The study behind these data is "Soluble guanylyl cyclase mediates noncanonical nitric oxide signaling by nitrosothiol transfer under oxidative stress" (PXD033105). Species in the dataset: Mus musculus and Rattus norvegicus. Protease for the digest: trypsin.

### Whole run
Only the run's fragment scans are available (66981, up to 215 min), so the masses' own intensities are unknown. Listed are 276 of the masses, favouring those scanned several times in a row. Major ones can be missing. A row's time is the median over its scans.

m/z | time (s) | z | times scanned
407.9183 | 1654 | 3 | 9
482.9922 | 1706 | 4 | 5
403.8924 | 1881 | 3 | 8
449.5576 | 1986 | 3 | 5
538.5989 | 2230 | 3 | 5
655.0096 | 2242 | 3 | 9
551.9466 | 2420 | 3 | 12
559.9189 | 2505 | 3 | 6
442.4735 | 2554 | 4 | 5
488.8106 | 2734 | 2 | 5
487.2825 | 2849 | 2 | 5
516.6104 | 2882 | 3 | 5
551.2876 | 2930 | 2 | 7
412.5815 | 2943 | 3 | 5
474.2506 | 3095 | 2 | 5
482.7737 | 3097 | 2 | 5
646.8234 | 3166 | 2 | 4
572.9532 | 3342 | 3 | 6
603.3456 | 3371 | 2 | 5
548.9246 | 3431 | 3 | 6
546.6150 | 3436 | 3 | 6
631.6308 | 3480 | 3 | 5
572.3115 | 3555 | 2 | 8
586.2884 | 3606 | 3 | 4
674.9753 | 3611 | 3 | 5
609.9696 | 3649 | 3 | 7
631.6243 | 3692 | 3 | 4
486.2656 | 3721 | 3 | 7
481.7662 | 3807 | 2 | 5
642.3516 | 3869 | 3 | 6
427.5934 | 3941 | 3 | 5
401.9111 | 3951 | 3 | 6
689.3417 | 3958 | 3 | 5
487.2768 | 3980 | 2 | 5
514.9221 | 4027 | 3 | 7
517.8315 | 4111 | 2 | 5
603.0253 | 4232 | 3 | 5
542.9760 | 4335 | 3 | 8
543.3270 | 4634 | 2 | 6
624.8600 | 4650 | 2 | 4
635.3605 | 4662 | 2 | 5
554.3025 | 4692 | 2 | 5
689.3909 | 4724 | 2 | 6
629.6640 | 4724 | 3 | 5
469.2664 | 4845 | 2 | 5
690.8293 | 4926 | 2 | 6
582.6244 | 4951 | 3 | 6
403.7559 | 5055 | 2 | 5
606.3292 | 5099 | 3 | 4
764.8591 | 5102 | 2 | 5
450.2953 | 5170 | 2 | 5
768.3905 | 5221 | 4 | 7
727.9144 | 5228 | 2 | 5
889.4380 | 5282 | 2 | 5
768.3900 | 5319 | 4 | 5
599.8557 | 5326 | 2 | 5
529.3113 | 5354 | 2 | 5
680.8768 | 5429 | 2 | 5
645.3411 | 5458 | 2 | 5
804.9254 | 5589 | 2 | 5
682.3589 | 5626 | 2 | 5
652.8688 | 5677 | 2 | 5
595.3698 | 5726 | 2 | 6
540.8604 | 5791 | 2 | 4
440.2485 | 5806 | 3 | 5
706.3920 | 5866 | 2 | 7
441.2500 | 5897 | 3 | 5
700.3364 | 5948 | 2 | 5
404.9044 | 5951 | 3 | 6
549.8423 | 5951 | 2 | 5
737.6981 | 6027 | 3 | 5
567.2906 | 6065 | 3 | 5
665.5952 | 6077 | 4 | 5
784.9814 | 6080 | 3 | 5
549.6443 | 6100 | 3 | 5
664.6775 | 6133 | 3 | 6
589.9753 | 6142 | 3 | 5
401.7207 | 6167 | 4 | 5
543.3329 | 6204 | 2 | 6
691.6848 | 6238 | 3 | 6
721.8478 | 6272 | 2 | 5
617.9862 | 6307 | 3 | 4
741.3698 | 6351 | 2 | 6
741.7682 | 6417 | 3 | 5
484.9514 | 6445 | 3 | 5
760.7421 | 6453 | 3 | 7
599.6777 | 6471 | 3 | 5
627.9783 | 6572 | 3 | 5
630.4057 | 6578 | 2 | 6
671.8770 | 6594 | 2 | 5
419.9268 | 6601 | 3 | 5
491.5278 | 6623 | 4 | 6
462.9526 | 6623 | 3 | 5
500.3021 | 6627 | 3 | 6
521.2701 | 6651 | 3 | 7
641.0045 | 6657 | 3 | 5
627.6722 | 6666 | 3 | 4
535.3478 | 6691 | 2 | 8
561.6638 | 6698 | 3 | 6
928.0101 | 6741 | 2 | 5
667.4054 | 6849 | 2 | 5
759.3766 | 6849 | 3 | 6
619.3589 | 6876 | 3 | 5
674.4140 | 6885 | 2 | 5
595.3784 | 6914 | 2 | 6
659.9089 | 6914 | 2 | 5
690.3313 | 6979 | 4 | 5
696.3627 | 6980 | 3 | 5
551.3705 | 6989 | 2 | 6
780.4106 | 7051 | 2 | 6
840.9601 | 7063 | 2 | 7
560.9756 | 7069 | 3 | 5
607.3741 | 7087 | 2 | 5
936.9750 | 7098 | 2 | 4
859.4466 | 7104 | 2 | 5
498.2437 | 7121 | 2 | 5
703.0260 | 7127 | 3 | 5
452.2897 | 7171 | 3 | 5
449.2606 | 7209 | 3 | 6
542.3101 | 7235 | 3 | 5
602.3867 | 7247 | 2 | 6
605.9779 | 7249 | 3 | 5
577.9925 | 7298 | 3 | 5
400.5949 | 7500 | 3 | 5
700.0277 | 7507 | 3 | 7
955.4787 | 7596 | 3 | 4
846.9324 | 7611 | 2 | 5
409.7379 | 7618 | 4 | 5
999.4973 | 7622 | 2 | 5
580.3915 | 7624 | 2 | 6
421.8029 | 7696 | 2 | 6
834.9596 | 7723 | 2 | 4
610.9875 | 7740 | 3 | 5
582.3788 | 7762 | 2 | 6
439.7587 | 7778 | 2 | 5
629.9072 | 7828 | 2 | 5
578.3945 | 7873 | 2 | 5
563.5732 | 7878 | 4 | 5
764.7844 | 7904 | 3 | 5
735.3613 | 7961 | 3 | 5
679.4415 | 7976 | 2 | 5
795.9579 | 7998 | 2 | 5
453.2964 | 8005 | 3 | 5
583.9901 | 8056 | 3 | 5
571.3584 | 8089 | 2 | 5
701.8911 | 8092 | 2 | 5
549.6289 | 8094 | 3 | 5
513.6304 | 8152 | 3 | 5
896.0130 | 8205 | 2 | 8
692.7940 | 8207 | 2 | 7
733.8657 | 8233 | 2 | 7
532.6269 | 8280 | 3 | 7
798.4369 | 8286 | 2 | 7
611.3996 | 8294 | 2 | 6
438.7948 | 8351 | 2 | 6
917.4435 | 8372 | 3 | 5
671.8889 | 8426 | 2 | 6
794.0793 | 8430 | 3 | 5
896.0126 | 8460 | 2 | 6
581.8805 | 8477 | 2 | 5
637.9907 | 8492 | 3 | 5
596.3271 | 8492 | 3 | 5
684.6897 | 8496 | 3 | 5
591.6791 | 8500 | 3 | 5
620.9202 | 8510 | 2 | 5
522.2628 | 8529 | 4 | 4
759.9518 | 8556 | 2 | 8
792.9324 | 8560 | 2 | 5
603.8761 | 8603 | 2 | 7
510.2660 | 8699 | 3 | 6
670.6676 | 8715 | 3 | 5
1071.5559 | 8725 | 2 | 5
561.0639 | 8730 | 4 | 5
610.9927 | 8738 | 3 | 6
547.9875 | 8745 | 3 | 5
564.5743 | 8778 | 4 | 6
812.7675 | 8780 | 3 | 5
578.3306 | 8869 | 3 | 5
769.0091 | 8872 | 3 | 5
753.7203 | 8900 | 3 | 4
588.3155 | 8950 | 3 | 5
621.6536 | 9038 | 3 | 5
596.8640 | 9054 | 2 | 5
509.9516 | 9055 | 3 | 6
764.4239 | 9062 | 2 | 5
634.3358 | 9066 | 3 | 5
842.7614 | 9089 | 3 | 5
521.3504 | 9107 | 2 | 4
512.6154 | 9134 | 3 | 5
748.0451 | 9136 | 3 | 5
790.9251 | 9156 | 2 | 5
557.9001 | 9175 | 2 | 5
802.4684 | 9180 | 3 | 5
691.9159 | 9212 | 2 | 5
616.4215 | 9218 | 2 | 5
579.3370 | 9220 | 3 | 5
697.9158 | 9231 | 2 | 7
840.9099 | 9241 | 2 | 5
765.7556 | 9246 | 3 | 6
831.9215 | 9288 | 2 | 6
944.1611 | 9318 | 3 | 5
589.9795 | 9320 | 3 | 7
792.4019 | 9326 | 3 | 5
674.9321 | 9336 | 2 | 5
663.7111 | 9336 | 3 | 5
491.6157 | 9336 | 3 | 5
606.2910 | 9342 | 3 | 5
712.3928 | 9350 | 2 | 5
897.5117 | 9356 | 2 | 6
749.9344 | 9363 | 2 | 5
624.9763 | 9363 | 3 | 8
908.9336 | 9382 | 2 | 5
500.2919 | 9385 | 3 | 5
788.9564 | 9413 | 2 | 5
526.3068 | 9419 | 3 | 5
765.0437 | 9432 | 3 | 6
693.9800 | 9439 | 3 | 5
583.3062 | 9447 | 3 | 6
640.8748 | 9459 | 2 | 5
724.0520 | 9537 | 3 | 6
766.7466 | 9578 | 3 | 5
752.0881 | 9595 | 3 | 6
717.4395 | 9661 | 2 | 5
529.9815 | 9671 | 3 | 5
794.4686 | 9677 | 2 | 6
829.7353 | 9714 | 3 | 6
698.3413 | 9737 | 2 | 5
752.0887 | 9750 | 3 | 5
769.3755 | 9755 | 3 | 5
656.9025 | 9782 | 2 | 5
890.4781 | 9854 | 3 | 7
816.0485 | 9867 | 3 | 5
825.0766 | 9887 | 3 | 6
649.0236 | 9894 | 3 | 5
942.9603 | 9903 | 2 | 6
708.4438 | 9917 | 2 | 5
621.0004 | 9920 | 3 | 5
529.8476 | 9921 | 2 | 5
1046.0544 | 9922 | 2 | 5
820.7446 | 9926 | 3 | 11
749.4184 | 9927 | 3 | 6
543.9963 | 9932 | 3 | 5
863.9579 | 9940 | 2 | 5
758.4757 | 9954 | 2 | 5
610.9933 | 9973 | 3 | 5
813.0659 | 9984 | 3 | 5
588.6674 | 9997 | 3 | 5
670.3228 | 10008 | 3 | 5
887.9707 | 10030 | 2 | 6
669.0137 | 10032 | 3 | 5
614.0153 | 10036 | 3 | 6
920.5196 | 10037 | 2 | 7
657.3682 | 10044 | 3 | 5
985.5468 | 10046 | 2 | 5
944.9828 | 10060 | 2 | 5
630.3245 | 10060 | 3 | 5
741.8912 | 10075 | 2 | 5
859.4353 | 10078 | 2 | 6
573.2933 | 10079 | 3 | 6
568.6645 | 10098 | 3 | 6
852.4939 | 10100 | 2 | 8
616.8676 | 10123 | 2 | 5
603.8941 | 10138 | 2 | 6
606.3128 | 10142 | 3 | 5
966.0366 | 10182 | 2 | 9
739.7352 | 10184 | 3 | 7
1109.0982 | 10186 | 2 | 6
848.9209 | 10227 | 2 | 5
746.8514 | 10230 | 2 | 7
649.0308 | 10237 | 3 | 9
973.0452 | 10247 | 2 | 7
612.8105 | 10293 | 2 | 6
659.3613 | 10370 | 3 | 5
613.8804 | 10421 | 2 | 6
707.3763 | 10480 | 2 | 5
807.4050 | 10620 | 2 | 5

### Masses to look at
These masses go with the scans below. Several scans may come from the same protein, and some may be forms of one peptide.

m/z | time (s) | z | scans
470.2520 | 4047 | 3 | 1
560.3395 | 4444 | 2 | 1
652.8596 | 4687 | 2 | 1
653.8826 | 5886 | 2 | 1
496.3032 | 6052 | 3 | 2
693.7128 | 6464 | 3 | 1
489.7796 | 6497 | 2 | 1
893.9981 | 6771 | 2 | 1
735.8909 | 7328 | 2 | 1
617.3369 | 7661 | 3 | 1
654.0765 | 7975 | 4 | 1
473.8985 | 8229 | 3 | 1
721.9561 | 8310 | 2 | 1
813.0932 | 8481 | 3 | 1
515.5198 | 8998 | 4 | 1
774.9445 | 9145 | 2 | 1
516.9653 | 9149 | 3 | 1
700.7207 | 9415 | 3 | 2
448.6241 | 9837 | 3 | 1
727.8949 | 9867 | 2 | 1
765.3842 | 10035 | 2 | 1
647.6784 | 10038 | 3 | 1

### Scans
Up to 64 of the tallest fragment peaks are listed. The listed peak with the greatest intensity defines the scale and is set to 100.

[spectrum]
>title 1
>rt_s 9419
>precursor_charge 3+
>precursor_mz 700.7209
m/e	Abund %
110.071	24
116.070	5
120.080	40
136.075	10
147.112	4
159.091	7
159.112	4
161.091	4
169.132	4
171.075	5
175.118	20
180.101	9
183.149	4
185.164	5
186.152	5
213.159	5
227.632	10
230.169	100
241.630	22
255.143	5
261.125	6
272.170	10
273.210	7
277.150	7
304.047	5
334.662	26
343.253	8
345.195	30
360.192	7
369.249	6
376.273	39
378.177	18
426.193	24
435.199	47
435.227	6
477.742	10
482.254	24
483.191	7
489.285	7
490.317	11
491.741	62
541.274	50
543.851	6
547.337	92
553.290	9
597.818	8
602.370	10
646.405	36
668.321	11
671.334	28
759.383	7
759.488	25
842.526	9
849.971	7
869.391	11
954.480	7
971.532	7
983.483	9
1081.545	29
Putative IDs:
- [+229.1629]-DHADSNIVIM[+15.9949]LVGNK[+229.1629]	0.99
Source protein: Ras-related protein Rab-11B (Rab11b, O35509, Rattus norvegicus) (or a close relative)
Interpreted peaks: 110.07 (imm. H) | 185.16 (internal IV-CO) | 213.16 (internal IV) | 230.17 (tag ion) | 241.63 (b2++) | 261.13 (internal IM[+15.9949]) | 277.15 (b3++) | 334.66 (b4++) | 345.20 (b1+) | 360.19 (internal VIM[+15.9949]) | 376.27 (y1+) | 378.18 (b5++) | 426.19 (b6-H2O++) | 435.20 (b6++) | 482.25 (b2+) | 490.32 (y2+) | 491.74 (b7++) | 541.27 (b8++) | 547.34 (y3+) | 553.29 (b3+) | 597.82 (b9++) | 646.41 (y4+) | 668.32 (b4+) | 671.33 (b10++) | 759.49 (y5+) | 842.53 (y6-CH4SO+) | 869.39 (b6+) | 1081.55 (b8+)

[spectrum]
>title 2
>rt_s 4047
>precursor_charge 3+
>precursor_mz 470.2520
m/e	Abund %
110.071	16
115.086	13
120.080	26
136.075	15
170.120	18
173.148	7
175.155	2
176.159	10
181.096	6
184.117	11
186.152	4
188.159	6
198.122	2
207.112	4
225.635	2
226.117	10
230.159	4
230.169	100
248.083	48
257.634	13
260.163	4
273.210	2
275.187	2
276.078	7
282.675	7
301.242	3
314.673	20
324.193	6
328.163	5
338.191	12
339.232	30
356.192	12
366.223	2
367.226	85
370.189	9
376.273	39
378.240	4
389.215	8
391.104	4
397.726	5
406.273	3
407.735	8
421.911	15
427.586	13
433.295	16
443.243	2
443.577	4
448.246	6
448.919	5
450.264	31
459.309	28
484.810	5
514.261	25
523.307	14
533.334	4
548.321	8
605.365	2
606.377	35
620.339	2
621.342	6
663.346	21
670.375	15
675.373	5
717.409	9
Putative IDs:
- [+229.1629]-HM[+15.9949]PQFM[+15.9949]K[+229.1629]	0.99
Source protein: Oligoribonuclease, mitochondrial (Rexo2, Q5U1X1, Rattus norvegicus)
Interpreted peaks: 110.07 (imm. H) | 120.08 (imm. F) | 184.12 (b1++) | 230.17 (tag ion) | 257.63 (b2++) | 339.23 (a1+) | 367.23 (b1+) | 370.19 (b4++) | 376.27 (y1+) | 448.25 (y5++) | 448.92 (prec-CH4SO+++) | 450.26 (b2-CH4SO+) | 459.31 (y2-CH4SO+) | 514.26 (b2+) | 523.31 (y2+) | 606.38 (y3-CH4SO+) | 670.38 (y3+) | 675.37 (b4-CH4SO+)

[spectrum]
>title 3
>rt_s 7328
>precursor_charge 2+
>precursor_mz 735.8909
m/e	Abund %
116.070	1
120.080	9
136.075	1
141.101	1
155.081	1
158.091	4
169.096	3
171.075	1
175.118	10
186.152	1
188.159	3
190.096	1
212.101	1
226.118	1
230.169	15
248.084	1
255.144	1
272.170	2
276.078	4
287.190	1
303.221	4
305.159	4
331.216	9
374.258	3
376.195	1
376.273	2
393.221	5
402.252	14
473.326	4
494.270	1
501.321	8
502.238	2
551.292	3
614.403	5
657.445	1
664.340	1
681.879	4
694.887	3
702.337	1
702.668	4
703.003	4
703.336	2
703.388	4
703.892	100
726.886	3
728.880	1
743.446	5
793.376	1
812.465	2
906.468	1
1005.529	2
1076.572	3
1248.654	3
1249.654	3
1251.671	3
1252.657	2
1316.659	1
Putative IDs:
- [+229.1629]-TAVLESM[+15.9949]TAFR	0.99
Source protein: Delta-aminolevulinic acid dehydratase (Alad, P06214, Rattus norvegicus)
Interpreted peaks: 120.08 (imm. F) | 158.09 (y1-NH3+) | 175.12 (y1+) | 230.17 (tag ion) | 303.22 (a1+) | 305.16 (y2-NH3+) | 331.22 (b1+) | 374.26 (a2+) | 376.20 (y3-NH3+) | 393.22 (y3+) | 402.25 (b2+) | 473.33 (a3+) | 494.27 (y4+) | 501.32 (b3+) | 614.40 (b4+) | 664.34 (y6-CH4SO+) | 703.89 (prec-CH4SO++) | 726.89 (prec-H2O++) | 743.45 (b5+) | 793.38 (y7-CH4SO+) | 812.47 (b6-H2O+) | 906.47 (y8-CH4SO+) | 1005.53 (y9-CH4SO+) | 1076.57 (y10-CH4SO+)

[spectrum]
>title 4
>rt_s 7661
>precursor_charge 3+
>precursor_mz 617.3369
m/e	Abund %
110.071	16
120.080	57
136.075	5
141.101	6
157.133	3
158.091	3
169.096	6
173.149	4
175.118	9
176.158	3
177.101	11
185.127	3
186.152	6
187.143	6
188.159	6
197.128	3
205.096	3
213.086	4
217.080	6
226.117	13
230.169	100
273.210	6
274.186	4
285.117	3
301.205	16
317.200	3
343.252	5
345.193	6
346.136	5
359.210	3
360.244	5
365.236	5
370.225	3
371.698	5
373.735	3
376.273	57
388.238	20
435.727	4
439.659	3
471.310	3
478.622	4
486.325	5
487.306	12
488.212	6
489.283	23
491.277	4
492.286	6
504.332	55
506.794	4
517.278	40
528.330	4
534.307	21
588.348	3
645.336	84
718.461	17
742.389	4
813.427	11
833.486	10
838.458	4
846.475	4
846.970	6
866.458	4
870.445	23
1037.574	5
Putative IDs:
- [+229.1629]-ASEQPAGFDTLQK[+229.1629]	0.99
Source protein: Phosphatidylinositol-3,5-bisphosphate 3-phosphatase MTMR3 (Mtmr3, Q5PQT2, Rattus norvegicus)
Interpreted peaks: 120.08 (imm. F) | 141.10 (internal PA-CO) | 169.10 (internal PA) | 177.10 (internal GF-CO) | 205.10 (internal GF) | 217.08 (internal SE) | 226.12 (internal QP) | 230.17 (tag ion) | 273.21 (a1+) | 301.21 (b1+) | 360.24 (a2+) | 370.23 (b2-H2O+) | 376.27 (y1+) | 388.24 (b2+) | 487.31 (y2-NH3+) | 488.21 (internal PAGFD) | 489.28 (a3+) | 504.33 (y2+) | 517.28 (b3+) | 645.34 (b4+) | 718.46 (y4+) | 742.39 (b5+) | 813.43 (b6+) | 833.49 (y5+) | 870.45 (b7+) | 1037.57 (y7+)

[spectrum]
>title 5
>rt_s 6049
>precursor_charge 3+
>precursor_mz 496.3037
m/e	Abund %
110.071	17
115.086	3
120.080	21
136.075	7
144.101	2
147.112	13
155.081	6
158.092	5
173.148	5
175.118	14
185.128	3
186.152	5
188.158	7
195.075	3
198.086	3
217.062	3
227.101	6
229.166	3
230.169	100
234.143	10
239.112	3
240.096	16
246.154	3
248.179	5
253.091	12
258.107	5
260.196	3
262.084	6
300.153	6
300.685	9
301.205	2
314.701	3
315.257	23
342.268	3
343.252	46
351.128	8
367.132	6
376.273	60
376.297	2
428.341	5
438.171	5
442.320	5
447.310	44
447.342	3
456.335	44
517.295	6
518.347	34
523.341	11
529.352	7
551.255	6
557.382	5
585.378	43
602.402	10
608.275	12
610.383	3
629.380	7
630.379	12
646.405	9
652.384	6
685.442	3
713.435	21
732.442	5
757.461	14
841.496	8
Putative IDs:
- [+229.1629]-ILEQQQAAK[+229.1629]	0.99
Source protein: Uncharacterized protein C19orf47 homolog (A0JPQ7, Rattus norvegicus)
Interpreted peaks: 230.17 (tag ion) | 240.10 (internal EQ-H2O) | 258.11 (internal EQ) | 315.26 (a1+) | 343.25 (b1+) | 376.27 (y1+) | 428.34 (a2+) | 447.31 (y2+) | 456.34 (b2+) | 518.35 (y3+) | 557.38 (a3+) | 585.38 (b3+) | 629.38 (y4-NH3+) | 646.41 (y4+) | 685.44 (a4+) | 713.44 (b4+) | 841.50 (b5+)

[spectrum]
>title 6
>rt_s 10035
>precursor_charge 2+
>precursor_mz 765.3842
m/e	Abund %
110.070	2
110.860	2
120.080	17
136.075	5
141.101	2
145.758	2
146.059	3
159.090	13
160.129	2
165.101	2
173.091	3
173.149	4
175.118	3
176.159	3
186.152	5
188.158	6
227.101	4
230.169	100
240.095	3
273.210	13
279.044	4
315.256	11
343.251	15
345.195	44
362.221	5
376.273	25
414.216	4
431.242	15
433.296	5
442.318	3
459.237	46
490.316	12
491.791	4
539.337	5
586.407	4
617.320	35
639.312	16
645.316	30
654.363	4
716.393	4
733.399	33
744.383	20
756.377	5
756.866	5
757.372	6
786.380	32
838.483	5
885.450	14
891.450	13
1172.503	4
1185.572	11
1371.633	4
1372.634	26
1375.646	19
Putative IDs:
- [+229.1629]-DNWVFC[+45.9877]GGK[+229.1629]	0.99
Source protein: Protein FAM3C (Fam3c, Q810F4, Rattus norvegicus)
Interpreted peaks: 120.08 (imm. F) | 159.09 (imm. W) | 230.17 (tag ion) | 345.20 (b1+) | 376.27 (y1+) | 431.24 (a2+) | 433.30 (y2+) | 459.24 (b2+) | 490.32 (y3+) | 617.32 (a3+) | 639.31 (y4+) | 645.32 (b3+) | 716.39 (a4+) | 744.38 (b4+) | 756.38 (prec-H2O++) | 756.87 (prec-NH3++) | 757.37 (prec-NH3++ isotope) | 786.38 (y5+) | 885.45 (y6+) | 891.45 (b5+) | 1185.57 (y8+)

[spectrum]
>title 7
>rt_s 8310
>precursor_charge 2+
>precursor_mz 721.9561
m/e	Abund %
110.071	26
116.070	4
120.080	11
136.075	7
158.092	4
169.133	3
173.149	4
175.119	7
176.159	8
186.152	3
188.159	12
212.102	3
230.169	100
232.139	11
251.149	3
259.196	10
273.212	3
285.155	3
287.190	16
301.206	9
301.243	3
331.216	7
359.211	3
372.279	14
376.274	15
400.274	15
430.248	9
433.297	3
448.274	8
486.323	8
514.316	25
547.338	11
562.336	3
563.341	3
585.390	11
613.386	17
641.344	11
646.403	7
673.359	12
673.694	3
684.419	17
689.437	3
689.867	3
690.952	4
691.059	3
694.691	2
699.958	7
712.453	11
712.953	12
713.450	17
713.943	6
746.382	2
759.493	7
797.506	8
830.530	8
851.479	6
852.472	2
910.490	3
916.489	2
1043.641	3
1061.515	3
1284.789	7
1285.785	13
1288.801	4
Putative IDs:
- [+229.1629]-GINVALVNGK[+229.1629]	0.99
Source protein: Protein FAM3C (Fam3c, Q810F4, Rattus norvegicus)
Interpreted peaks: 230.17 (tag ion) | 259.20 (a1+) | 285.16 (internal NVA) | 287.19 (b1+) | 372.28 (a2+) | 376.27 (y1+) | 400.27 (b2+) | 433.30 (y2+) | 486.32 (a3+) | 514.32 (b3+) | 547.34 (y3+) | 585.39 (a4+) | 613.39 (b4+) | 646.40 (y4+) | 684.42 (b5+) | 712.95 (prec-H2O++) | 713.45 (prec-NH3++) | 759.49 (y5+) | 797.51 (b6+) | 830.53 (y6+) | 1043.64 (y8+)

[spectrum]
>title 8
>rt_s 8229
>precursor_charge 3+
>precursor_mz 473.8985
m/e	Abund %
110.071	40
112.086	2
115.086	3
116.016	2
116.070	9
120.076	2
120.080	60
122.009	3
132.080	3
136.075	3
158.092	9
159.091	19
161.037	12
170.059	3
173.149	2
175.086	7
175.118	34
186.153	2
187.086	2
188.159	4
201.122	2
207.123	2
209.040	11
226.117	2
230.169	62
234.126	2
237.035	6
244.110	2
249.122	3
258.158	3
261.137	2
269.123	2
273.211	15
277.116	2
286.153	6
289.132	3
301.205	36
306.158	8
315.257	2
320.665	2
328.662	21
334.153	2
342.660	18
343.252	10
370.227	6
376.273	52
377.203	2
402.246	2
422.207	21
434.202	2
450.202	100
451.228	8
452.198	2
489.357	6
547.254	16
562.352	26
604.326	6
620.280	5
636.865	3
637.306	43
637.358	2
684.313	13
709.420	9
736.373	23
Putative IDs:
- [+229.1629]-AC[+45.9877]PHVWFER	0.99
Source protein: Glycerol-3-phosphate acyltransferase 3 (Gpat3, Q4V8J4, Rattus norvegicus) (or a close relative)
Interpreted peaks: 110.07 (imm. H) | 112.09 (imm. R-NH3) | 120.08 (imm. F) | 158.09 (y1-NH3+) | 159.09 (imm. W) | 175.12 (y1+) | 226.12 (y3++) | 230.17 (tag ion) | 249.12 (internal FE-CO) | 273.21 (a1+) | 277.12 (internal FE) | 286.15 (y2-H2O+) | 301.21 (b1+) | 306.16 (internal WF-CO) | 334.15 (internal WF) | 342.66 (b4++) | 422.21 (a2+) | 434.20 (y3-NH3+) | 450.20 (b2+) | 451.23 (y3+) | 547.25 (b3+) | 620.28 (y4-NH3+) | 637.31 (y4+) | 684.31 (b4+) | 736.37 (y5+)

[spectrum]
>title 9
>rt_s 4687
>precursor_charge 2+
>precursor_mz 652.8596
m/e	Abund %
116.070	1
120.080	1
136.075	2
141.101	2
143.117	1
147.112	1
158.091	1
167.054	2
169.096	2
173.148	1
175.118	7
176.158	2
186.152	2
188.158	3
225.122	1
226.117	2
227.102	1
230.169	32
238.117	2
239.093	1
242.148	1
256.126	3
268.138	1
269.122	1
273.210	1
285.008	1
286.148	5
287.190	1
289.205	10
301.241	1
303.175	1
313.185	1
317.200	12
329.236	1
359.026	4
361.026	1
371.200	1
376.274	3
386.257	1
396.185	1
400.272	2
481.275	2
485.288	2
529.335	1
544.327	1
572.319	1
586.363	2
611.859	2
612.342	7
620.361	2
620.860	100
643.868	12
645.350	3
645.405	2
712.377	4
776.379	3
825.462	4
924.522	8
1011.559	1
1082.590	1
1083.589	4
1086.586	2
Putative IDs:
- [+229.1629]-SPASM[+15.9949]GIIQR	0.99
Source protein: Glycerol-3-phosphate acyltransferase 3 (Gpat3, Q4V8J4, Rattus norvegicus)
Interpreted peaks: 158.09 (y1-NH3+) | 175.12 (y1+) | 230.17 (tag ion) | 238.12 (internal PAS-H2O) | 256.13 (internal PAS) | 286.15 (y2-NH3+) | 289.21 (a1+) | 303.18 (y2+) | 317.20 (b1+) | 386.26 (a2+) | 485.29 (b3+) | 529.34 (y4+) | 544.33 (a4+) | 572.32 (b4+) | 586.36 (y5+) | 620.86 (prec-CH4SO++) | 712.38 (b6-CH4SO+) | 776.38 (b6+) | 825.46 (b7-CH4SO+) | 924.52 (y9-CH4SO+)

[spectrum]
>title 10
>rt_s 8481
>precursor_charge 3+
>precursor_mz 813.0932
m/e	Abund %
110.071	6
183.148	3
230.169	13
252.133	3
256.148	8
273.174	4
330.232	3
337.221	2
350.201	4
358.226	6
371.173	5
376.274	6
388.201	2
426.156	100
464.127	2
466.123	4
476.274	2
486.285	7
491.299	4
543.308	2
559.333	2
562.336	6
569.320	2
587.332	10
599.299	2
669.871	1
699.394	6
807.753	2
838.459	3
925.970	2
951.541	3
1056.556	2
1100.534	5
Putative IDs:
- [+229.1629]-QQTPPGLC[+45.9877]PLAGNSVHADK[+229.1629]	0.99
Source protein: Oligoribonuclease, mitochondrial (Rexo2, Q5U1X1, Rattus norvegicus)
Interpreted peaks: 110.07 (imm. H) | 230.17 (tag ion) | 252.13 (internal PPG) | 330.23 (a1+) | 350.20 (y4++) | 358.23 (b1+) | 376.27 (y1+) | 486.29 (b2+) | 491.30 (y2+) | 559.33 (a3+) | 562.34 (y3+) | 569.32 (b3-H2O+) | 587.33 (b3+) | 699.39 (y4+) | 838.46 (b6+) | 925.97 (y16++) | 951.54 (b7+) | 1056.56 (y8+) | 1100.53 (b8+)

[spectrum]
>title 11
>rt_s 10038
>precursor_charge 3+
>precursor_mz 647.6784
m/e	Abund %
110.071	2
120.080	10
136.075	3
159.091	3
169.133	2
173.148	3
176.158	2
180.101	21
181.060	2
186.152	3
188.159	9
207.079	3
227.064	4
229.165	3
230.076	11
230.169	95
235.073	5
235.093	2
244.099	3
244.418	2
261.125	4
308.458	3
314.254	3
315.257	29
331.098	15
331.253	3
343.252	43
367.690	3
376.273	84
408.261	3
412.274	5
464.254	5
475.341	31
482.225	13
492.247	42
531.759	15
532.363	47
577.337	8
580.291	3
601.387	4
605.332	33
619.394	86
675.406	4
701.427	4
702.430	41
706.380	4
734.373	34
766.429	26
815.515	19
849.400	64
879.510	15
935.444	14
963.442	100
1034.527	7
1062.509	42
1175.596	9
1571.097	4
Putative IDs:
- [+229.1629]-IC[+45.9877]LEDNVLM[+15.9949]SGVK[+229.1629]	0.99
Source protein: Protein FAM3C (Fam3c, Q810F4, Rattus norvegicus)
Interpreted peaks: 207.08 (internal M[+15.9949]S-CO) | 230.08 (internal DN) | 230.17 (tag ion) | 235.07 (internal M[+15.9949]S) | 261.13 (internal LM[+15.9949]) | 315.26 (a1+) | 343.25 (b1+) | 376.27 (y1+) | 464.25 (a2+) | 475.34 (y2+) | 492.25 (b2+) | 532.36 (y3+) | 577.34 (a3+) | 601.39 (y4-H2O+) | 605.33 (b3+) | 619.39 (y4+) | 702.43 (y5-CH4SO+) | 706.38 (a4+) | 734.37 (b4+) | 766.43 (y5+) | 815.52 (y6-CH4SO+) | 849.40 (b5+) | 879.51 (y6+) | 935.44 (a6+) | 963.44 (b6+) | 1062.51 (b7+) | 1175.60 (b8+)

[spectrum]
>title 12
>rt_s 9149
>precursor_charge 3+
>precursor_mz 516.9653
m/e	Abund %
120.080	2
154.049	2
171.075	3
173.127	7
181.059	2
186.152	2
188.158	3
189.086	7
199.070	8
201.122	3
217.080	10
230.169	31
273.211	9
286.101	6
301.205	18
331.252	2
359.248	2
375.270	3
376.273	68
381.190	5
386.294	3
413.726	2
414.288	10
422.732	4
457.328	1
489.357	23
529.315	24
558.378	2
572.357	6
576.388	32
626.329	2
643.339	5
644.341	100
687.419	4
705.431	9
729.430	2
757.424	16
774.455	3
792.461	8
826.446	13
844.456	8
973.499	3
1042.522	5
Putative IDs:
- [+229.1629]-ALDDISESIK[+229.1629]	0.99
Source protein: Oligoribonuclease, mitochondrial (Rexo2, Q5U1X1, Rattus norvegicus)
Interpreted peaks: 173.13 (internal IS-CO) | 189.09 (internal SE-CO) | 199.07 (internal SE-H2O) | 201.12 (internal IS) | 217.08 (internal SE) | 230.17 (tag ion) | 273.21 (a1+) | 301.21 (b1+) | 359.25 (y1-NH3+) | 376.27 (y1+) | 386.29 (a2+) | 414.29 (b2+) | 489.36 (y2+) | 529.32 (b3+) | 558.38 (y3-H2O+) | 576.39 (y3+) | 626.33 (b4-H2O+) | 644.34 (b4+) | 687.42 (y4-H2O+) | 705.43 (y4+) | 729.43 (a5+) | 757.42 (b5+) | 774.46 (y5-H2O+) | 792.46 (y5+) | 826.45 (b6-H2O+) | 844.46 (b6+) | 973.50 (b7+) | 1042.52 (b8-H2O+)

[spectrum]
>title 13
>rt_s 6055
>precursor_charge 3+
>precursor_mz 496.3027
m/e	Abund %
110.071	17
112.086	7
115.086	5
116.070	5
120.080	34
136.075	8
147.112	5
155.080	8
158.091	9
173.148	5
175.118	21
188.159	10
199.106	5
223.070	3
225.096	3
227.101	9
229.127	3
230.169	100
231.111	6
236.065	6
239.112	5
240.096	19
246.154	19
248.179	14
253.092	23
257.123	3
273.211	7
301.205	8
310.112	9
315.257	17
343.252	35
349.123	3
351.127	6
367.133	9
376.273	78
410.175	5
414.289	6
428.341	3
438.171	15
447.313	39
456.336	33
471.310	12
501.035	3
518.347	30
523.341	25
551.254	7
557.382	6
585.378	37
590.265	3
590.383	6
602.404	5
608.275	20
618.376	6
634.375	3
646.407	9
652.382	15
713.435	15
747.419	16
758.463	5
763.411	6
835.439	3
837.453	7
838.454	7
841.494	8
The same precursor as scan 5 and at about the same time. Shared peaks include scan 5's b2+, b3+, b4+, b5+, y1+, y2+, y3+ and y4+.
Putative IDs:
- [+229.1629]-ILEQQQAAK[+229.1629]	0.99
Source protein: Uncharacterized protein C19orf47 homolog (A0JPQ7, Rattus norvegicus)
Interpreted peaks: 230.17 (tag ion) | 315.26 (a1+) | 343.25 (b1+) | 376.27 (y1+) | 428.34 (a2+) | 447.31 (y2+) | 456.34 (b2+) | 518.35 (y3+) | 557.38 (a3+) | 585.38 (b3+) | 646.41 (y4+) | 713.44 (b4+) | 841.49 (b5+)

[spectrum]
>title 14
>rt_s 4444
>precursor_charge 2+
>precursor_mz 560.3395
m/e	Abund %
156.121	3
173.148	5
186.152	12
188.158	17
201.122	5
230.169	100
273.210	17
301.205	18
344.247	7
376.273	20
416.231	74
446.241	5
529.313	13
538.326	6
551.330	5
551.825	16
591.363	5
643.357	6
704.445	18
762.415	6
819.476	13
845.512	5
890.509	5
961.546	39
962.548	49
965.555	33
Putative IDs:
- [+229.1629]-ADISAGK[+229.1629]	0.15
- [+229.1629]-DAISAGK[+229.1629]	0.15
- something unlisted	0.70
The peaks leave doubt about the order of one residue pair.
Interpreted peaks, taking the likeliest candidate: 230.17 (tag ion) | 273.21 (a1+) | 301.21 (b1+) | 376.27 (y1+) | 416.23 (b2+) | 529.31 (b3+) | 551.33 (prec-H2O++) | 551.83 (prec-NH3++) | 591.36 (y4+) | 704.45 (y5+) | 819.48 (y6+)

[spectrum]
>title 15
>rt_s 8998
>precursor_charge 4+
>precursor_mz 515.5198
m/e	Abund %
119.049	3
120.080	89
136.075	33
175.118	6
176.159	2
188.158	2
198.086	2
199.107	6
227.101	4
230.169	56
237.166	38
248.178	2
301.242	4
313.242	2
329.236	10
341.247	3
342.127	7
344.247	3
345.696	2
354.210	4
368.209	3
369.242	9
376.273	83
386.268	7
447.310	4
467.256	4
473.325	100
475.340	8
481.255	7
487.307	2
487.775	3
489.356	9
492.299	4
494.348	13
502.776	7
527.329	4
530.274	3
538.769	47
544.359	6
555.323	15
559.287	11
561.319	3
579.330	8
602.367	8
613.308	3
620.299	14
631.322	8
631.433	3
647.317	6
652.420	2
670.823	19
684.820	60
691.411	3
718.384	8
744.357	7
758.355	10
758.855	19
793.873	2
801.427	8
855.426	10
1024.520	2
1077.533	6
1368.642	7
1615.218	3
Putative IDs:
- [+229.1629]-RWYPEDYEFAPK[+229.1629]	0.99
Source protein: Oligoribonuclease, mitochondrial (Rexo2, Q5U1X1, Rattus norvegicus)
Interpreted peaks: 120.08 (imm. F) | 136.08 (imm. Y) | 199.11 (internal PE-CO) | 227.10 (internal PE) | 230.17 (tag ion) | 237.17 (y2++) | 342.13 (internal PED) | 368.21 (b3++) | 376.27 (y1+) | 386.27 (b1+) | 473.33 (y2+) | 481.26 (b5++) | 538.77 (b6++) | 544.36 (y3+) | 555.32 (b2-NH3+) | 620.30 (b7++) | 684.82 (b8++) | 718.38 (b3-NH3+) | 744.36 (y10++) | 758.36 (b9++) | 793.87 (b10++) | 1368.64 (b8+)

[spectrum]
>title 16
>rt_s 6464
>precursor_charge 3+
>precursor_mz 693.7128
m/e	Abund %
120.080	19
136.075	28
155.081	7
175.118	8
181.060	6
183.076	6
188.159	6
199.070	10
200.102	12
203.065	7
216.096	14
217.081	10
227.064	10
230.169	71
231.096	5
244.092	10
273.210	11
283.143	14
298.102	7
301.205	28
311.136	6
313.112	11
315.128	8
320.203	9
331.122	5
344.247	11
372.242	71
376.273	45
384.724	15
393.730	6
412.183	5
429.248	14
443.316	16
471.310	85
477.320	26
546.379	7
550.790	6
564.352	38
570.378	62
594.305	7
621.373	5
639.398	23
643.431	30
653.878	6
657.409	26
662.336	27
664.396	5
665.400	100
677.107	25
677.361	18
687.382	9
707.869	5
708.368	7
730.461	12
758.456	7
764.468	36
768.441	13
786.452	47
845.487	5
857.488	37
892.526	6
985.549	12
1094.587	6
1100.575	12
Putative IDs:
- [+229.1629]-AAVVSEAQDSQVTSTK[+229.1629]	0.99
Source protein: Uncharacterized protein C19orf47 homolog (A0JPQ7, Rattus norvegicus)
Interpreted peaks: 199.07 (internal SE-H2O) | 200.10 (internal AQ) | 203.07 (internal DS) | 216.10 (internal SQ) | 217.08 (internal SE) | 230.17 (tag ion) | 244.09 (internal QD) | 273.21 (a1+) | 301.21 (b1+) | 313.11 (internal QDS-H2O) | 315.13 (internal AQD) | 331.12 (internal QDS) | 344.25 (a2+) | 372.24 (b2+) | 376.27 (y1+) | 443.32 (a3+) | 471.31 (b3+) | 477.32 (y2+) | 564.35 (y3+) | 570.38 (b4+) | 639.40 (b5-H2O+) | 657.41 (b5+) | 665.40 (y4+) | 758.46 (a6+) | 764.47 (y5+) | 768.44 (b6-H2O+) | 786.45 (b6+) | 857.49 (b7+) | 892.53 (y6+) | 985.55 (b8+) | 1094.59 (y8+) | 1100.58 (b9+)

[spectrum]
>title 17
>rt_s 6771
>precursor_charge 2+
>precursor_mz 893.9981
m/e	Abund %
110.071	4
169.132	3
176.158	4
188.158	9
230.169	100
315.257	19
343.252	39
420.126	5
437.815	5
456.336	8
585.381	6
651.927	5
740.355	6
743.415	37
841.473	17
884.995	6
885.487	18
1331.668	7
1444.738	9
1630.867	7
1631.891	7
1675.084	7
Putative IDs:
- [+229.1629]-IIENGENEK[+229.1629]PVS	0.99
Source protein: Oligoribonuclease, mitochondrial (Rexo2, Q5U1X1, Rattus norvegicus)
Interpreted peaks: 230.17 (tag ion) | 315.26 (a1+) | 343.25 (b1+) | 456.34 (b2+) | 585.38 (b3+) | 743.42 (b9++) | 841.47 (b11++) | 885.00 (prec-H2O++) | 885.49 (b6+) | 1331.67 (y10+) | 1444.74 (y11+)

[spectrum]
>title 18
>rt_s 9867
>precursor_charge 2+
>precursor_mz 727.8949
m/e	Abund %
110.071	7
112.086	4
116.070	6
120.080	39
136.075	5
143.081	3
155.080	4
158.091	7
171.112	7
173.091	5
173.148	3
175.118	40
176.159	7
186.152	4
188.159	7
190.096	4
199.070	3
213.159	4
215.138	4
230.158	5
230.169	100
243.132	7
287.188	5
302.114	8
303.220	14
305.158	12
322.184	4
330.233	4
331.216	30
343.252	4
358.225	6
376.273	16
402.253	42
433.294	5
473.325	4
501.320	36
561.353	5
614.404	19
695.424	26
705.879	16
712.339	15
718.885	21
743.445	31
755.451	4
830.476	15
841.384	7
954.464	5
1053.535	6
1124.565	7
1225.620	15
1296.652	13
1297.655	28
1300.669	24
Relative to scan 3, this peptide measures about 15.99 Da lighter. The peaks in common include scan 3's b1+, b2+, b3+, b4+, b5+ and y1+.
Putative IDs:
- [+229.1629]-TAVLESMTAFR	0.99
Source protein: Delta-aminolevulinic acid dehydratase (Alad, P06214, Rattus norvegicus)
Interpreted peaks: 112.09 (imm. R-NH3) | 120.08 (imm. F) | 155.08 (internal TA-H2O) | 158.09 (y1-NH3+) | 171.11 (internal AV) | 173.09 (internal TA) | 175.12 (y1+) | 213.16 (internal VL) | 215.14 (internal LE-CO) | 230.17 (tag ion) | 243.13 (internal LE) | 303.22 (a1+) | 305.16 (y2-NH3+) | 322.18 (y2+) | 331.22 (b1+) | 402.25 (b2+) | 473.33 (a3+) | 501.32 (b3+) | 614.40 (b4+) | 712.34 (y6+) | 718.89 (prec-H2O++) | 743.45 (b5+) | 830.48 (b6+) | 841.38 (y7+) | 954.46 (y8+) | 1053.54 (y9+) | 1124.57 (y10+)

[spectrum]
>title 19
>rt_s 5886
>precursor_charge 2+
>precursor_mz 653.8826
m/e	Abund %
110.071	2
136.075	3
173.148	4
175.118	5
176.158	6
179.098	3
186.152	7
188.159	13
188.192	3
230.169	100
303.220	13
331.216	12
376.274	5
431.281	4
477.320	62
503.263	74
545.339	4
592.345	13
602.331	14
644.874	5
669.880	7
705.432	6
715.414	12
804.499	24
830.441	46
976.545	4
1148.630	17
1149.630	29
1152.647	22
Putative IDs:
- [+229.1629]-TGDVIDTK[+229.1629]	0.99
Source protein: Protein FAM3C (Fam3c, Q810F4, Rattus norvegicus)
Interpreted peaks: 230.17 (tag ion) | 303.22 (a1+) | 331.22 (b1+) | 376.27 (y1+) | 477.32 (y2+) | 503.26 (b3+) | 592.35 (y3+) | 602.33 (b4+) | 644.87 (prec-H2O++) | 705.43 (y4+) | 715.41 (b5+) | 804.50 (y5+) | 830.44 (b6+) | 976.55 (y7+)

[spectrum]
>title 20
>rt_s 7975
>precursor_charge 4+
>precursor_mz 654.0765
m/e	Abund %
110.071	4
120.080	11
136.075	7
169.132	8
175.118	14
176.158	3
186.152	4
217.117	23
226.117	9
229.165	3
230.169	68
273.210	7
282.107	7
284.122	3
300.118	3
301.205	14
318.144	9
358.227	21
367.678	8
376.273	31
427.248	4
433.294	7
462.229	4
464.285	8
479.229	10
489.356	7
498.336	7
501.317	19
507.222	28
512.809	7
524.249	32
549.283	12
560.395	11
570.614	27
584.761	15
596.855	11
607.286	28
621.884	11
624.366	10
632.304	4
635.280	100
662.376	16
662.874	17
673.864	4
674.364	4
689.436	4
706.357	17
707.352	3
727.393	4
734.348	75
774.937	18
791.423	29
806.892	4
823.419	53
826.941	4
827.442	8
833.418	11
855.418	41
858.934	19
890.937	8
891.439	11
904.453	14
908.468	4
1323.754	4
Putative IDs:
- [+229.1629]-AGC[+45.9877]QVVAPSDM[+15.9949]M[+15.9949]DGRVEAIK[+229.1629]	0.99
Source protein: Delta-aminolevulinic acid dehydratase (Alad, P06214, Rattus norvegicus)
Interpreted peaks: 230.17 (tag ion) | 273.21 (a1+) | 282.11 (internal PSD-H2O) | 300.12 (internal PSD) | 301.21 (b1+) | 358.23 (b2+) | 376.27 (y1+) | 479.23 (a3+) | 489.36 (y2+) | 501.32 (y7++) | 507.22 (b3+) | 560.40 (y3+) | 570.61 (y13+++) | 607.29 (a4+) | 635.28 (b4+) | 689.44 (y4+) | 706.36 (a5+) | 734.35 (b5+) | 806.89 (y12++) | 823.42 (y13-CH4SO++) | 833.42 (b6+) | 855.42 (y13++) | 858.93 (y14-CH4SO++) | 890.94 (y14++) | 891.44 (y14++ isotope) | 904.45 (b7+)

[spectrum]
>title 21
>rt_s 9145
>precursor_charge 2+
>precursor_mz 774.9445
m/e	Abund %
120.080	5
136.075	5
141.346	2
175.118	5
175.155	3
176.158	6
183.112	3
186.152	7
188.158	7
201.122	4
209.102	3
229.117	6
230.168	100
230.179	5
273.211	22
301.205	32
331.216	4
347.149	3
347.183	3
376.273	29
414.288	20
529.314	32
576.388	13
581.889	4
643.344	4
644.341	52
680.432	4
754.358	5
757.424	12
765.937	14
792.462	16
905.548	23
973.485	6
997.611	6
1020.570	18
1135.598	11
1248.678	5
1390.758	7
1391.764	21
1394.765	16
Same neutral mass as scan 12, at another charge and at about the same time. Recurring here: that scan's b1+, b2+, b3+, b4+, b5+, y1+, y3+ and y5+.
Putative IDs:
- [+229.1629]-ALDDISESIK[+229.1629]	0.99
Source protein: Oligoribonuclease, mitochondrial (Rexo2, Q5U1X1, Rattus norvegicus)
Interpreted peaks: 183.11 (internal IS-H2O) | 201.12 (internal IS) | 229.12 (internal LD) | 230.17 (tag ion) | 273.21 (a1+) | 301.21 (b1+) | 376.27 (y1+) | 414.29 (b2+) | 529.31 (b3+) | 576.39 (y3+) | 644.34 (b4+) | 757.42 (b5+) | 765.94 (prec-H2O++) | 792.46 (y5+) | 905.55 (y6+) | 1020.57 (y7+) | 1135.60 (y8+) | 1248.68 (y9+)

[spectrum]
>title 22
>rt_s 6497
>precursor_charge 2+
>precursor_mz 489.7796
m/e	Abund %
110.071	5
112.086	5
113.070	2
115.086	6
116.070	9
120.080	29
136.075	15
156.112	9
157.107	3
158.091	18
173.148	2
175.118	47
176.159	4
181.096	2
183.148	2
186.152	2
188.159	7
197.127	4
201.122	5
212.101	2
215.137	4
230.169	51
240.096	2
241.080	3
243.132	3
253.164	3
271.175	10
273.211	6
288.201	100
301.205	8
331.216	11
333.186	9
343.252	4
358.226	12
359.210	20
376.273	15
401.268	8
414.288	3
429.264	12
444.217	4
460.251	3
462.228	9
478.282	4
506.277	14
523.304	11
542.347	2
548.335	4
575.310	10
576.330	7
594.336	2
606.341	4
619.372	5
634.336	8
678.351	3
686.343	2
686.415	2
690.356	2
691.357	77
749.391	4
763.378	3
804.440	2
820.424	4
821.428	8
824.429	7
Putative IDs:
- [+229.1629]-AGAFDLR	0.95
Source protein: Delta-aminolevulinic acid dehydratase (Alad, P06214, Rattus norvegicus)
Interpreted peaks: 112.09 (imm. R-NH3) | 120.08 (imm. F) | 157.11 (y1-H2O+) | 158.09 (y1-NH3+) | 175.12 (y1+) | 230.17 (tag ion) | 271.18 (y2-NH3+) | 273.21 (a1+) | 288.20 (y2+) | 301.21 (b1+) | 358.23 (b2+) | 401.27 (a3+) | 429.26 (b3+) | 548.34 (a4+) | 576.33 (b4+) | 678.35 (y6+) | 691.36 (b5+) | 804.44 (b6+)

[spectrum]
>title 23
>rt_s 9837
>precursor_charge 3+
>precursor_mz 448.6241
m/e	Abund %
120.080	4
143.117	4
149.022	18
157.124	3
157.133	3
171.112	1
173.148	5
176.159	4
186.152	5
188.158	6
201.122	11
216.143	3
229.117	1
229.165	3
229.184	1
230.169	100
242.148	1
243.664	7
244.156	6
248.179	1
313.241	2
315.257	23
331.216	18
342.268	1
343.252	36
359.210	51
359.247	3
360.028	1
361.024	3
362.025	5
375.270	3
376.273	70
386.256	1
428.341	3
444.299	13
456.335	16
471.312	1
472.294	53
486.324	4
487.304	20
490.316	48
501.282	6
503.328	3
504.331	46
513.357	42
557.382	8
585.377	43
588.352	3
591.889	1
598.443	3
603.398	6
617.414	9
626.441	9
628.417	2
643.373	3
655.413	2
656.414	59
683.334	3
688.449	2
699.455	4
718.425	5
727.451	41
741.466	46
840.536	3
Putative IDs:
- [+229.1629]-ELLAALQK[+229.1629]	0.99
Source protein: Calcium homeostasis endoplasmic reticulum protein (Cherp, Q8CGZ0, Mus musculus)
Interpreted peaks: 230.17 (tag ion) | 242.15 (internal LQ) | 244.16 (y2-NH3++) | 331.22 (a1+) | 359.21 (b1+) | 359.25 (y1-NH3+) | 376.27 (y1+) | 444.30 (a2+) | 472.29 (b2+) | 486.32 (y2-H2O+) | 487.30 (y2-NH3+) | 504.33 (y2+) | 557.38 (a3+) | 585.38 (b3+) | 617.41 (y3+) | 628.42 (a4+) | 656.41 (b4+) | 688.45 (y4+) | 699.46 (a5+) | 727.45 (b5+) | 840.54 (b6+)

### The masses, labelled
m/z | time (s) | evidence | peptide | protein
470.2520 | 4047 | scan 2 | [+229.1629]-HM[+15.9949]PQFM[+15.9949]K[+229.1629] | Rexo2
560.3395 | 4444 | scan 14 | [+229.1629]-ADISAGK[+229.1629] (only a guess) | -
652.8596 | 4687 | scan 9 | [+229.1629]-SPASM[+15.9949]GIIQR | Gpat3
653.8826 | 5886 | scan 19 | [+229.1629]-TGDVIDTK[+229.1629] | Fam3c
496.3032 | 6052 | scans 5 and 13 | [+229.1629]-ILEQQQAAK[+229.1629] | Uncharacterized protein C19orf47 homolog (A0JPQ7)
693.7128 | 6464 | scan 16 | [+229.1629]-AAVVSEAQDSQVTSTK[+229.1629] | Uncharacterized protein C19orf47 homolog (A0JPQ7)
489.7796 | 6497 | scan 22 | [+229.1629]-AGAFDLR | Alad
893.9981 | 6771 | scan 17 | [+229.1629]-IIENGENEK[+229.1629]PVS | Rexo2
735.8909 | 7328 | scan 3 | [+229.1629]-TAVLESM[+15.9949]TAFR | Alad
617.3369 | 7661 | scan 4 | [+229.1629]-ASEQPAGFDTLQK[+229.1629] | Mtmr3
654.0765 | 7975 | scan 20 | [+229.1629]-AGC[+45.9877]QVVAPSDM[+15.9949]M[+15.9949]DGRVEAIK[+229.1629] | Alad
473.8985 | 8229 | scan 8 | [+229.1629]-AC[+45.9877]PHVWFER | Gpat3 (or a close relative)
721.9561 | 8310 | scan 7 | [+229.1629]-GINVALVNGK[+229.1629] | Fam3c
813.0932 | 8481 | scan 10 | [+229.1629]-QQTPPGLC[+45.9877]PLAGNSVHADK[+229.1629] | Rexo2
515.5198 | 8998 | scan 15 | [+229.1629]-RWYPEDYEFAPK[+229.1629] | Rexo2
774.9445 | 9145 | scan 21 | [+229.1629]-ALDDISESIK[+229.1629] | Rexo2
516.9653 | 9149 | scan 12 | [+229.1629]-ALDDISESIK[+229.1629] | Rexo2
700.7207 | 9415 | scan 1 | [+229.1629]-DHADSNIVIM[+15.9949]LVGNK[+229.1629] | Rab11b (or a close relative)
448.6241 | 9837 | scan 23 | [+229.1629]-ELLAALQK[+229.1629] | Cherp
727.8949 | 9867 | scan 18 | [+229.1629]-TAVLESMTAFR | Alad
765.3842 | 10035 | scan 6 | [+229.1629]-DNWVFC[+45.9877]GGK[+229.1629] | Fam3c
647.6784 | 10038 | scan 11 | [+229.1629]-IC[+45.9877]LEDNVLM[+15.9949]SGVK[+229.1629] | Fam3c

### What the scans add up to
- Scans 2, 10, 12, 15, 17 and 21: 5 peptides of Oligoribonuclease, mitochondrial (Rexo2, Q5U1X1, Rattus norvegicus). These scans cover residues 130-148, 154-160, 178-189, 196-205 and 226-237 of its 237 residues.
- Scans 3, 18, 20 and 22: 3 peptides of Delta-aminolevulinic acid dehydratase (Alad, P06214, Rattus norvegicus). These scans cover residues 160-179 and 291-308 of its 330 residues.
- Scans 5, 13 and 16: 2 peptides of Uncharacterized protein C19orf47 homolog (A0JPQ7, Rattus norvegicus). These scans cover residues 215-223 and 350-365 of its 397 residues.
- Scans 6, 7, 11 and 19: 4 peptides of Protein FAM3C (Fam3c, Q810F4, Rattus norvegicus). These scans cover residues 85-97, 103-120 and 180-188 of its 227 residues.
- Scans 8 and 9: 2 peptides of Glycerol-3-phosphate acyltransferase 3 (Gpat3, Q4V8J4, Rattus norvegicus). These scans cover residues 65-74 and 265-273 of its 457 residues. 1 of the peptides could also come from a close relative.